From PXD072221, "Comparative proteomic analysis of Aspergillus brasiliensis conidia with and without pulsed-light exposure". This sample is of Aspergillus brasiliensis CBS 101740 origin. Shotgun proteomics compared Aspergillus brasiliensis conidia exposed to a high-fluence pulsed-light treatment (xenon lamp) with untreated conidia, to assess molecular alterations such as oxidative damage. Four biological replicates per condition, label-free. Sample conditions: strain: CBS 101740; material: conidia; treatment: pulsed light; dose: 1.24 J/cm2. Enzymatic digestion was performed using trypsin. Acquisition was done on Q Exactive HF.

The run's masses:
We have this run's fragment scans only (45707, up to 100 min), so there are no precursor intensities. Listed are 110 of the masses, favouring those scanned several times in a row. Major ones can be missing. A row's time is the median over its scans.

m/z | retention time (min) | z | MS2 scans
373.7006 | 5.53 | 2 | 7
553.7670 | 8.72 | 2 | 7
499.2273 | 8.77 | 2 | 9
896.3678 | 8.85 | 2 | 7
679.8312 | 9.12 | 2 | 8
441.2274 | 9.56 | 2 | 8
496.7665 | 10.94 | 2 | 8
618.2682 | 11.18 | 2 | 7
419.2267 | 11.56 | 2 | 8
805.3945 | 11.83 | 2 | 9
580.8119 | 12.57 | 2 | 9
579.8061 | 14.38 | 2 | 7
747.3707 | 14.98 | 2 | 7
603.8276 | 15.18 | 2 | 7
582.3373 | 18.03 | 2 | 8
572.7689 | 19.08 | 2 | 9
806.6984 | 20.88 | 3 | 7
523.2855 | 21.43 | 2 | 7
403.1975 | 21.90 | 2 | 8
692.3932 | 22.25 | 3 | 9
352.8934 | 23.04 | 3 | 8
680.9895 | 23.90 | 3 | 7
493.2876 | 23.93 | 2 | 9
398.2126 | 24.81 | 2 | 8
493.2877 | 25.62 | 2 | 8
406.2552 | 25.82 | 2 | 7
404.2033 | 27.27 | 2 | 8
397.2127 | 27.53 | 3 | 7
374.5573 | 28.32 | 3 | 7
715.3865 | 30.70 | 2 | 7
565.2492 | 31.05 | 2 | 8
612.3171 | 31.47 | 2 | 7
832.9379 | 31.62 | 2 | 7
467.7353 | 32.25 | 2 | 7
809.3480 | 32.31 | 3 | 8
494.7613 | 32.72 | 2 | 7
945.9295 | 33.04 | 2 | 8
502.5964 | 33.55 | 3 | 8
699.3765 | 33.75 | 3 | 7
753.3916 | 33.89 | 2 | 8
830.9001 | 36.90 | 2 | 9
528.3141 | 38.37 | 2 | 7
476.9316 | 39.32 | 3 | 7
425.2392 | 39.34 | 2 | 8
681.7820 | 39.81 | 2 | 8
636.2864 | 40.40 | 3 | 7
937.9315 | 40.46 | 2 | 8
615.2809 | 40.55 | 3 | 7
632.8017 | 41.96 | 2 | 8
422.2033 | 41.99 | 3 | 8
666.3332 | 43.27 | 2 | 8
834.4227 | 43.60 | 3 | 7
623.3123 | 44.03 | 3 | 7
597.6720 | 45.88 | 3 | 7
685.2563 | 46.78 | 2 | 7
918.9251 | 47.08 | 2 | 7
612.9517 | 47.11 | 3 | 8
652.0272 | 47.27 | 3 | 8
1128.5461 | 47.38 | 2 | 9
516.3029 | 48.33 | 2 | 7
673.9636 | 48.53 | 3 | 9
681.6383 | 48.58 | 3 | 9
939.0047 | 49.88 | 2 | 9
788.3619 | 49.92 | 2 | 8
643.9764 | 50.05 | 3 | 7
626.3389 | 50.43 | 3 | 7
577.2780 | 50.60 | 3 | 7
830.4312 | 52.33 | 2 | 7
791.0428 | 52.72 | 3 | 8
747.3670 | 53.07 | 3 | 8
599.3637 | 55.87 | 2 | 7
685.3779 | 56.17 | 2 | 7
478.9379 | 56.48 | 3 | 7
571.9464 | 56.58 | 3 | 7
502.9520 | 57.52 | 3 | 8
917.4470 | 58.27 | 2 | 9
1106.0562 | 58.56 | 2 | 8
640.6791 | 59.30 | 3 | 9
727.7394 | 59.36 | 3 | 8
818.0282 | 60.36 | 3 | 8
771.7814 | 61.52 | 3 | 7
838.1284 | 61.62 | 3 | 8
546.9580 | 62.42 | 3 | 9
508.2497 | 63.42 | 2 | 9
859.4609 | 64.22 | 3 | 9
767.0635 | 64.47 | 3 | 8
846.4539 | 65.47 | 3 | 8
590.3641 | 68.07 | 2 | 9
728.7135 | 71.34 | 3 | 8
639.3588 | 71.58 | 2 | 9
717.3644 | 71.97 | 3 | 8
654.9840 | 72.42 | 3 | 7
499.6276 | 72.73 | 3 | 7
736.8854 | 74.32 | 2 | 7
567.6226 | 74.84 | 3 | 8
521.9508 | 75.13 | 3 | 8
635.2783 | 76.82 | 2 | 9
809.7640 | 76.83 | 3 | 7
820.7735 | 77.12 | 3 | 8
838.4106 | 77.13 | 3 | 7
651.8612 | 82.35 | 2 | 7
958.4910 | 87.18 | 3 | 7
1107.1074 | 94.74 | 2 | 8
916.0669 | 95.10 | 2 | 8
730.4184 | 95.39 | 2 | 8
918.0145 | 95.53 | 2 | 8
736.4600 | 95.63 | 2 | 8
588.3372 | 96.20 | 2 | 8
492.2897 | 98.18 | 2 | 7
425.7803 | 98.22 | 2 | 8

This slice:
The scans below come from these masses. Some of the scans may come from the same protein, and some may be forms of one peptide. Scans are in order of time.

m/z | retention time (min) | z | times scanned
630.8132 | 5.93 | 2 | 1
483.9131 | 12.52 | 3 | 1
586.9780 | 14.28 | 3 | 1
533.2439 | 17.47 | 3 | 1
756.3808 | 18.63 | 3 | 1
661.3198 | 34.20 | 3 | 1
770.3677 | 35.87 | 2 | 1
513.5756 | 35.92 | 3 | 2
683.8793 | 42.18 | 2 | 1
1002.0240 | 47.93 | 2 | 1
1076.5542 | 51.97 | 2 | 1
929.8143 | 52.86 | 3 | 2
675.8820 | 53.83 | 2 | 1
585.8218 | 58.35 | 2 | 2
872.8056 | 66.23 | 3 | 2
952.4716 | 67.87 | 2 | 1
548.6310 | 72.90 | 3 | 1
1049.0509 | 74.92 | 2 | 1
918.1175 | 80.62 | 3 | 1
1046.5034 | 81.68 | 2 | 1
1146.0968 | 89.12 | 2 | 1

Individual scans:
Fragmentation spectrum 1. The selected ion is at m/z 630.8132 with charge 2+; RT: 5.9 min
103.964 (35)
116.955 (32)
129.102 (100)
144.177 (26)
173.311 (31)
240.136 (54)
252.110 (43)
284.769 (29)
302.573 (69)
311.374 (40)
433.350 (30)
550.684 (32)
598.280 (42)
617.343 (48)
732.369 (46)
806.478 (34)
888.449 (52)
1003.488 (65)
What each peak is:
1003.49,y10
240.14,b2-H2O
888.45,y9
617.34,y6
732.37,y7
Best hit: EKDGVDTGGQVR, fairly confident, 90%
Source protein: Imidazole glycerol phosphate synthase hisHF (ASPBRDRAFT_662864, A0A1L9UUI2)

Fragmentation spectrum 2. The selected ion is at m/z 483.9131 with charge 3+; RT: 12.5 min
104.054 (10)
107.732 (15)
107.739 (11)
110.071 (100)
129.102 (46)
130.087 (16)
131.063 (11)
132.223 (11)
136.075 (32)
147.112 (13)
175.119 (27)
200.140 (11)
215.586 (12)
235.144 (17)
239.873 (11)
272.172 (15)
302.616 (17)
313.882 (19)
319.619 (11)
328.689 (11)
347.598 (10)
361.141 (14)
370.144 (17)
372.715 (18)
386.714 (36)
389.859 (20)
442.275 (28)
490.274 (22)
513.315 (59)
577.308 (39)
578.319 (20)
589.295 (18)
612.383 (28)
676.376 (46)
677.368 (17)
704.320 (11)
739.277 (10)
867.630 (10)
What each peak is:
110.07,imm(H)
513.32,y5
612.38,y6
442.28,y4
175.12,y1
370.14,b6++
272.17,y2
361.14,b6-H2O++
319.62,b5++
739.28,b6
104.05,imm(M)
Best hit: M[Oxidation]THHDTVVAAVPR, confident, 99%
Source protein: Protein phosphatase PP2A regulatory subunit B (ASPBRDRAFT_574647, A0A1L9UJE8)

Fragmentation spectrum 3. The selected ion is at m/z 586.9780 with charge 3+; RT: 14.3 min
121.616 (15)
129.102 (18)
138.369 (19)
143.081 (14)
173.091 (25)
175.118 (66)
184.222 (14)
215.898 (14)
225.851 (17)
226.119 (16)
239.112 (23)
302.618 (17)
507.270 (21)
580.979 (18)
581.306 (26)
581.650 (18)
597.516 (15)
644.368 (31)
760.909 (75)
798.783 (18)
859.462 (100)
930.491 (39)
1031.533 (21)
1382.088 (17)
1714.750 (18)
What each peak is: none made
Best hit: no reliable match

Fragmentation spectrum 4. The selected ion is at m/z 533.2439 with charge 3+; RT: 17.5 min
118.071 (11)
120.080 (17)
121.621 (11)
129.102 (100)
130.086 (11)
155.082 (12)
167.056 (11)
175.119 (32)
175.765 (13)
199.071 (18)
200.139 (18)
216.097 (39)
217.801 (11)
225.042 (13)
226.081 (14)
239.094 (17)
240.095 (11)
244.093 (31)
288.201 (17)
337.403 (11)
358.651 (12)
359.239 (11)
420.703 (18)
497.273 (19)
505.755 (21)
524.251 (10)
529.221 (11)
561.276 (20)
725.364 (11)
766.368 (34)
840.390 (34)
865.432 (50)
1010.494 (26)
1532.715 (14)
What each peak is:
216.10,a2
840.39,y7
175.12,y1
244.09,b2
1010.49,y9
505.76,y9++
561.28,y10-H2O++
420.70,y7++
288.20,y2
226.08,b2-H2O
725.36,y6
359.24,y3
Best hit: NETNEGLDDNHALR, confident, 99%
Source protein: Short-chain dehydrogenases/reductase (ASPBRDRAFT_197581, A0A1L9UDW8)

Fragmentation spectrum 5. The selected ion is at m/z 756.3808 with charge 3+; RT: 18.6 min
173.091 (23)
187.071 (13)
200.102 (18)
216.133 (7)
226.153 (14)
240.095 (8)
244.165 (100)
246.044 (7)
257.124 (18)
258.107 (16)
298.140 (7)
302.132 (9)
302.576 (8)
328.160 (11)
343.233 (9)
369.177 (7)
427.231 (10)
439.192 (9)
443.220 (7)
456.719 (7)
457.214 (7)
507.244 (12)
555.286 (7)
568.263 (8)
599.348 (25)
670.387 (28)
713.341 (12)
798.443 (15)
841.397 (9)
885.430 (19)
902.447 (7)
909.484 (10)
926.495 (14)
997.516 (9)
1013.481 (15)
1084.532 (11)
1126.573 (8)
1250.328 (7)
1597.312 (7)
What each peak is:
244.17,y2
670.39,y8
599.35,y7
173.09,b2
885.43,b9
200.10,int(AQ)
257.12,int(QQ)
258.11,int(AGE)
798.44,y9
1013.48,b10
926.50,y10
226.15,y2-H2O
187.07,int(GE)
507.24,b10++
328.16,int(AQQ)
1084.53,b11
909.48,y10-NH3
343.23,y3
302.13,b3
240.10,int(AGE-H2O)
1126.57,y12
555.29,y12-NH3++
298.14,int(PEA)
369.18,int(PEAA)
443.22,b9++
216.13,int(SK)
Best hit: TAESKPEAAQAGEAQQAGGAAVPK, confident, 99%
Source protein: Uncharacterized protein (ASPBRDRAFT_121367, A0A1L9UNT1)

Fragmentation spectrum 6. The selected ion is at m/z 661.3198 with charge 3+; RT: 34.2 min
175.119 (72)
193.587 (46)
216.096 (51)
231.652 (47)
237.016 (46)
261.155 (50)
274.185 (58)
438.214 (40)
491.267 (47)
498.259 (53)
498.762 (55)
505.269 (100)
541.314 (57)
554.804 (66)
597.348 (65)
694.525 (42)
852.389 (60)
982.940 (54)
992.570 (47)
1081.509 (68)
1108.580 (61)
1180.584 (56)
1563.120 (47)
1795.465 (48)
What each peak is:
175.12,y1
1081.51,y9
852.39,y7
274.19,y2
1180.58,y10
216.10,b2
Best hit: TNDSGDLVVTKGDQYDVR, fairly confident, 90%
Source protein: Imidazole glycerol phosphate synthase hisHF (ASPBRDRAFT_662864, A0A1L9UUI2)

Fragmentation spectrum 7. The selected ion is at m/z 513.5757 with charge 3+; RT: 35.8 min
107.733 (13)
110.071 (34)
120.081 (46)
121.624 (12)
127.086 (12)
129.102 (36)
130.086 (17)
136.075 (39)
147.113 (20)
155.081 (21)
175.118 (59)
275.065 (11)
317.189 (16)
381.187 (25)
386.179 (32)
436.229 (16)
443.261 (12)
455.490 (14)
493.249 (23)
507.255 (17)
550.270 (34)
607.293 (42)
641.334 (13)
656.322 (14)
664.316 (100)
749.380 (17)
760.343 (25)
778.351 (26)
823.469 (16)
What each peak is:
664.32,y8
175.12,y1
120.08,imm(F)
607.29,y7
110.07,imm(H)
550.27,y6
386.18,b3
778.35,b7
381.19,y9++
760.34,b7-H2O
493.25,y5
155.08,int(GP)
436.23,y4
127.09,int(GP-CO)
Best hit: TFHFSTGPGGGGGGFR, confident, 99%
Source protein: J domain-containing protein (ASPBRDRAFT_33243, A0A1L9UAE6)

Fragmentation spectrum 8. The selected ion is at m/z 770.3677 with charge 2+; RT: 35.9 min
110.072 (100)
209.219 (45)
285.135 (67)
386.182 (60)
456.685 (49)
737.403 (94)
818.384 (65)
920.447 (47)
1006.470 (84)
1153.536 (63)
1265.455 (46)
What each peak is:
110.07,imm(H)
1006.47,y12
285.14,int(FH)
818.38,y10
1153.54,y13
386.18,b3
Best hit: TFHFSTGPGGGGGGFR via the M+1 peak, tentative, 60%
Source protein: J domain-containing protein (ASPBRDRAFT_33243, A0A1L9UAE6), if the peptide is right

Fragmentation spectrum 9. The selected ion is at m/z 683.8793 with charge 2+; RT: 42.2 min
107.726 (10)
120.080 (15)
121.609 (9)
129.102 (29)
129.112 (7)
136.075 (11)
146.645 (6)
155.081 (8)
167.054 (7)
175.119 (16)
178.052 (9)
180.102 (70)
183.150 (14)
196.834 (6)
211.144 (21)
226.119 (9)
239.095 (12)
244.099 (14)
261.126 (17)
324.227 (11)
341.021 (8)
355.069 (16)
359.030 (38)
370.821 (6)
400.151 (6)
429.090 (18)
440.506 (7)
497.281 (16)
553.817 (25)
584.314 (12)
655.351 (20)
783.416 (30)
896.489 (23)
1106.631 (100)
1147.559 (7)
What each peak is:
1106.63,y11
783.42,y8
553.82,y11++
896.49,y9
211.14,int(PL)
655.35,y7
261.13,b2
175.12,y1
497.28,y5
183.15,int(PL-CO)
584.31,y6
324.23,int(PLL)
226.12,int(GPA)
155.08,int(PG)
129.11,imm(R)
Best hit: LM[Oxidation]PLLQASPGPAR, confident, 99%
Source protein: Short-chain dehydrogenases/reductase (ASPBRDRAFT_197581, A0A1L9UDW8)

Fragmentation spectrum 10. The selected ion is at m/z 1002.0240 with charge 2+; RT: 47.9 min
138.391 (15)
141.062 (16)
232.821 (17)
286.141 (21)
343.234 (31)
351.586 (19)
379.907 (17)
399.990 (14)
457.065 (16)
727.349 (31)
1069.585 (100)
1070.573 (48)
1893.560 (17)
What each peak is:
1069.59,y10
343.23,y3
286.14,b3
Best hit: DLGATSSTTVPQTTEAVPVK via the M+1 peak, tentative, 60%
Source protein: Uncharacterized protein (ASPBRDRAFT_121367, A0A1L9UNT1), if the peptide is right

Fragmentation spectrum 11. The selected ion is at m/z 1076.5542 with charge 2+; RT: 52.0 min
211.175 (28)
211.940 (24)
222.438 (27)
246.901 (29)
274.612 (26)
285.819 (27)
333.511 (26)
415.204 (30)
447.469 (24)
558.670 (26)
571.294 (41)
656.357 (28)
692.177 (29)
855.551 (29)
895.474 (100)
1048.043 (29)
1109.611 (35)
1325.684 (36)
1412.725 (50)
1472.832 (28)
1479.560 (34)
What each peak is:
895.47,y11
1412.73,y16
571.29,y7
1325.68,y15
1109.61,y13
Best hit: VVAENNLSSELTPAGVGGGGAPR, tentative, 60%
Source protein: Protein phosphatase PP2A regulatory subunit B (ASPBRDRAFT_574647, A0A1L9UJE8), if the peptide is right

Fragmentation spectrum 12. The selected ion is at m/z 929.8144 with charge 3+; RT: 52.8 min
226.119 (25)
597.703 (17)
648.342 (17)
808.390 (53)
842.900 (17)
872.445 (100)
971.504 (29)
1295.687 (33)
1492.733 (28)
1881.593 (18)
What each peak is:
872.45,y10
808.39,b9
1295.69,y14
971.50,y11
1492.73,b16
226.12,int(QP)
648.34,y14++
Best hit: GAGADTVHVPTGTTVQPQVVPGLGAGSADK, tentative, 60%
Source protein: Uncharacterized protein (ASPBRDRAFT_121367, A0A1L9UNT1), if the peptide is right

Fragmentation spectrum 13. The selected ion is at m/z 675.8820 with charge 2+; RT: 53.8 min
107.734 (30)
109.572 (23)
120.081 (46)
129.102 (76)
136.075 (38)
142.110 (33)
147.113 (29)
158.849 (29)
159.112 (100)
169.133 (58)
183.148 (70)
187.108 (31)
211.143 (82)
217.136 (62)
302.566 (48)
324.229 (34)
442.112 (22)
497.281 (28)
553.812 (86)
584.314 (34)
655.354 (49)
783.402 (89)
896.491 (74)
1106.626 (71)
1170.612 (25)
Against scan 9, this peptide measures about 15.99 Da lighter. Recurring here: that scan's y5, y6, y7, y8, y9, y11 and y11++.
What each peak is:
783.40,y8
553.81,y11++
896.49,y9
1106.63,y11
217.14,a2
655.35,y7
584.31,y6
324.23,int(PLL)
497.28,y5
Best hit: LMPLLQASPGPAR, confident, 99%
Source protein: Short-chain dehydrogenases/reductase (ASPBRDRAFT_197581, A0A1L9UDW8)

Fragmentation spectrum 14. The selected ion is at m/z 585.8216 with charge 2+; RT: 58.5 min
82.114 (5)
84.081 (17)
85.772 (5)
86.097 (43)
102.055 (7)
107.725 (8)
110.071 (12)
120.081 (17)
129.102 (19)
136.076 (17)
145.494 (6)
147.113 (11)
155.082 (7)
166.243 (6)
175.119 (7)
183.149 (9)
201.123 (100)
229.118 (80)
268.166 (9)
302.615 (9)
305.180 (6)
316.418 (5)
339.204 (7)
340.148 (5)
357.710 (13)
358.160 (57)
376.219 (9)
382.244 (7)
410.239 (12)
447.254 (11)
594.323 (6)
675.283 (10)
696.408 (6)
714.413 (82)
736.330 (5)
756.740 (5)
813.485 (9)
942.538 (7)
What each peak is:
201.12,a2
714.41,y8
229.12,b2
358.16,b3
86.10,imm(L/I)
129.10,y1-H2O
84.08,imm(K-NH3)
357.71,y8++
410.24,int(PGLAA)
447.25,y5
147.11,y1
376.22,y4
813.49,y9
268.17,int(PGL)
155.08,int(PG)
102.06,imm(E)
339.20,int(PGLA)
696.41,y8-H2O
305.18,y3
340.15,b3-H2O
Best hit: DLEVPGLAATGK, confident, 99%
Source protein: Uncharacterized protein (ASPBRDRAFT_121367, A0A1L9UNT1)

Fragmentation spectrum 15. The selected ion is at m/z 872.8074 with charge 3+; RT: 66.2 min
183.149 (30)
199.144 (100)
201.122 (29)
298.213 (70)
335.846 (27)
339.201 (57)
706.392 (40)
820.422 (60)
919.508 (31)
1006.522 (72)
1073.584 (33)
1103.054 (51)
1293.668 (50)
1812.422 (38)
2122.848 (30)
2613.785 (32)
What each peak is:
1006.52,y9
820.42,y7
339.20,int(PLQ)
1293.67,y12
706.39,y6
Best hit: IENKDGLTPLQISTVSVNPVTAYR via the M+1 peak, tentative, 60%
Source protein: enoyl-[acyl-carrier-protein] reductase (ASPBRDRAFT_28319, A0A1L9UUG7), if the peptide is right

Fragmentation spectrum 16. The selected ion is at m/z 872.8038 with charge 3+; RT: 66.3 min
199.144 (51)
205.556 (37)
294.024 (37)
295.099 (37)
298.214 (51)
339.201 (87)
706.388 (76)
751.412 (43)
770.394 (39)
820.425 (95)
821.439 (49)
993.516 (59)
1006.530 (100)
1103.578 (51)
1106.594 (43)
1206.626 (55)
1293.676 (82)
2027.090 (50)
What each peak is:
1006.53,y9
820.43,y7
339.20,int(PLQ)
1293.68,y12
706.39,y6
1206.63,y11
770.39,b7
Best hit: IENKDGLTPLQISTVSVNPVTAYR via the M+1 peak, leaning, 75% or IENKDGLTPLQ[Deamidated]ISTVSVNPVTAYR, doubtful, 10%
Source protein: enoyl-[acyl-carrier-protein] reductase (ASPBRDRAFT_28319, A0A1L9UUG7)

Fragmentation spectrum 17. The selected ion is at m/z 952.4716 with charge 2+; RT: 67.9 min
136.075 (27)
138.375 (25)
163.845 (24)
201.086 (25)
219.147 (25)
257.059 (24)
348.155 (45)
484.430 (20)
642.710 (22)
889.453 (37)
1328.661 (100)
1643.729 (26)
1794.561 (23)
What each peak is:
1328.66,y13
348.16,b3
889.45,y9
201.09,b2
Best hit: EAFVEPDNIGLDVSAAEK, tentative, 60%
Source protein: Thioredoxin domain-containing protein (ASPBRDRAFT_495303, A0A1L9UNE9), if the peptide is right

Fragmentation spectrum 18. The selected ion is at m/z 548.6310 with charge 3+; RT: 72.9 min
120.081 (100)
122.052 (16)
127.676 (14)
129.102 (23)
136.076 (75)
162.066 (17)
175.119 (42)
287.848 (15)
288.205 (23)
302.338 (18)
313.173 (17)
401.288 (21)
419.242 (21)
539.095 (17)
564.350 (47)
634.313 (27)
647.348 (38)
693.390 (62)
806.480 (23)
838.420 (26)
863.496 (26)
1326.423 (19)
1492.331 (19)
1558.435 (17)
What each peak is:
120.08,imm(F)
136.08,imm(Y)
693.39,y5
564.35,y4
175.12,y1
634.31,b5
863.50,y7
838.42,b7
806.48,y6
288.21,y2
401.29,y3
Best hit: KVYDQFGLEYLLR, confident, 99%
Source protein: J domain-containing protein (ASPBRDRAFT_33243, A0A1L9UAE6)

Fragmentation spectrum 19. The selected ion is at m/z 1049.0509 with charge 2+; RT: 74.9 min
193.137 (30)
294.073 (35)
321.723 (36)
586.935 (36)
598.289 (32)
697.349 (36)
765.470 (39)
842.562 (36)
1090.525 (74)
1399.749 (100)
What each peak is:
1399.75,y15
1090.53,y12
697.35,b7
598.29,b6
Best hit: DPSQLGVPLVPGVDTASASTGK via the M+1 peak, tentative, 60%
Source protein: Short-chain dehydrogenases/reductase (ASPBRDRAFT_197581, A0A1L9UDW8), if the peptide is right

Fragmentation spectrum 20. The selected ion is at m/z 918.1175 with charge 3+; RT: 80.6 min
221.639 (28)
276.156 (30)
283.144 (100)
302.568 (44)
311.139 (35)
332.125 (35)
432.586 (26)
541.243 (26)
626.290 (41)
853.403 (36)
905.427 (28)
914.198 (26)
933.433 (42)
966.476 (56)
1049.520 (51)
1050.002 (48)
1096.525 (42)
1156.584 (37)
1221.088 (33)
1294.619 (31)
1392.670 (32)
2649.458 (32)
What each peak is:
283.14,a2
966.48,y8
1049.52,y18++
1156.58,y20++
853.40,y7
311.14,b2
1221.09,y21++
1294.62,y22++
276.16,y2
221.64,y4-H2O++
Best hit: YFETLPYRLDESTGLIDYDALEK via the M+1 peak, fairly confident, 90%
Source protein: Serine hydroxymethyltransferase (ASPBRDRAFT_161811, A0A1L9U748)

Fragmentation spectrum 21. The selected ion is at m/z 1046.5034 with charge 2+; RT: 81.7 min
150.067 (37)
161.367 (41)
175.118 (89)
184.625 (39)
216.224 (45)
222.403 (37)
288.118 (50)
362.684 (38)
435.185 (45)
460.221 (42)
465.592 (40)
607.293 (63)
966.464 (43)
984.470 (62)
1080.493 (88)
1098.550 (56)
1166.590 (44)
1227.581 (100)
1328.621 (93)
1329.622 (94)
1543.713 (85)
What each peak is:
1227.58,y11
1329.62,y12 M+1
1328.62,y12
175.12,y1
1080.49,y10
607.29,y5
288.12,int(SEA)
435.19,b4
460.22,y4
Best hit: FSEALDVTFDSASIFGNNR via the M+2 peak, fairly confident, 90%
Source protein: Thioredoxin domain-containing protein (ASPBRDRAFT_495303, A0A1L9UNE9)

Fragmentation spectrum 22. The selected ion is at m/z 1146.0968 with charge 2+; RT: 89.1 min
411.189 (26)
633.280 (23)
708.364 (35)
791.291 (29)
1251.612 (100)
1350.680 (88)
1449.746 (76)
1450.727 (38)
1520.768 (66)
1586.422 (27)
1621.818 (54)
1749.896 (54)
What each peak is:
1251.61,y11
1350.68,y12
1449.75,y13
1520.77,y14
1621.82,y15
1749.90,y17
708.36,y6
411.19,b4-H2O
Best hit: ELADLGATAVVTEAELLSGEFR, fairly confident, 90%
Source protein: enoyl-[acyl-carrier-protein] reductase (ASPBRDRAFT_28319, A0A1L9UUG7)

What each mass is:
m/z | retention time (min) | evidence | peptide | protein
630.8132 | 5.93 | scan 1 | EKDGVDTGGQVR | Imidazole glycerol phosphate synthase hisHF (A0A1L9UUI2)
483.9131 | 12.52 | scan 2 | M[Oxidation]THHDTVVAAVPR | Protein phosphatase PP2A regulatory subunit B (A0A1L9UJE8)
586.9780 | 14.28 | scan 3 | unknown | -
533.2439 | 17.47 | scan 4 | NETNEGLDDNHALR | Short-chain dehydrogenases/reductase (A0A1L9UDW8)
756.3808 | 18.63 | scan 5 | TAESKPEAAQAGEAQQAGGAAVPK | Uncharacterized protein (A0A1L9UNT1)
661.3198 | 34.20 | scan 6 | TNDSGDLVVTKGDQYDVR | Imidazole glycerol phosphate synthase hisHF (A0A1L9UUI2)
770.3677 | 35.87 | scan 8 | TFHFSTGPGGGGGGFR via the M+1 peak (uncertain) | J domain-containing protein (A0A1L9UAE6), if the peptide is right
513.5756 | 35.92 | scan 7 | TFHFSTGPGGGGGGFR | J domain-containing protein (A0A1L9UAE6)
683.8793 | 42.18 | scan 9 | LM[Oxidation]PLLQASPGPAR | Short-chain dehydrogenases/reductase (A0A1L9UDW8)
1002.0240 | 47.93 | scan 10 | DLGATSSTTVPQTTEAVPVK via the M+1 peak (uncertain) | Uncharacterized protein (A0A1L9UNT1), if the peptide is right
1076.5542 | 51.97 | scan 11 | VVAENNLSSELTPAGVGGGGAPR (uncertain) | Protein phosphatase PP2A regulatory subunit B (A0A1L9UJE8), if the peptide is right
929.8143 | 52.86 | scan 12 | GAGADTVHVPTGTTVQPQVVPGLGAGSADK (uncertain) | Uncharacterized protein (A0A1L9UNT1), if the peptide is right
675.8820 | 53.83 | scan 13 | LMPLLQASPGPAR | Short-chain dehydrogenases/reductase (A0A1L9UDW8)
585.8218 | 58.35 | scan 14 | DLEVPGLAATGK | Uncharacterized protein (A0A1L9UNT1)
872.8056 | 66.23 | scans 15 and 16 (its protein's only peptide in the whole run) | IENKDGLTPLQISTVSVNPVTAYR via the M+1 peak (uncertain) | enoyl-[acyl-carrier-protein] reductase (A0A1L9UUG7) (rests on one peptide)
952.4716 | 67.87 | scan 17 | EAFVEPDNIGLDVSAAEK (uncertain) | Thioredoxin domain-containing protein (A0A1L9UNE9), if the peptide is right
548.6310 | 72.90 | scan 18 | KVYDQFGLEYLLR | J domain-containing protein (A0A1L9UAE6)
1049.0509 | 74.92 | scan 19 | DPSQLGVPLVPGVDTASASTGK via the M+1 peak (uncertain) | Short-chain dehydrogenases/reductase (A0A1L9UDW8), if the peptide is right
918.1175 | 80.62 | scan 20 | YFETLPYRLDESTGLIDYDALEK via the M+1 peak | Serine hydroxymethyltransferase (A0A1L9U748)
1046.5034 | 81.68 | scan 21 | FSEALDVTFDSASIFGNNR via the M+2 peak | Thioredoxin domain-containing protein (A0A1L9UNE9)
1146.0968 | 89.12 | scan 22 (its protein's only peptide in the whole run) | ELADLGATAVVTEAELLSGEFR | enoyl-[acyl-carrier-protein] reductase (A0A1L9UUG7) (rests on one peptide)

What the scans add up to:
- Scans 1 and 6: 2 peptides of Imidazole glycerol phosphate synthase hisHF (ASPBRDRAFT_662864, A0A1L9UUI2). These scans cover residues 244-273 of its 553 residues.
- Scans 4, 9 and 13: 2 peptides of Short-chain dehydrogenases/reductase (ASPBRDRAFT_197581, A0A1L9UDW8). These scans cover residues 117-130 and 141-153 of its 334 residues. Scan 19 may belong here too.
- Scans 5 and 14: 2 peptides of Uncharacterized protein (ASPBRDRAFT_121367, A0A1L9UNT1). These scans cover residues 272-283 and 495-518 of its 571 residues. Scans 10 and 12 may belong here too.
- Scans 7 and 18: 2 peptides of J domain-containing protein (ASPBRDRAFT_33243, A0A1L9UAE6). These scans cover residues 65-77 and 118-133 of its 377 residues. Scan 8 may belong here too.
- Scans 16 and 22: 2 peptides of enoyl-[acyl-carrier-protein] reductase (ASPBRDRAFT_28319, A0A1L9UUG7). These scans cover residues 179-202 and 263-284 of its 423 residues. Scan 15 may belong here too.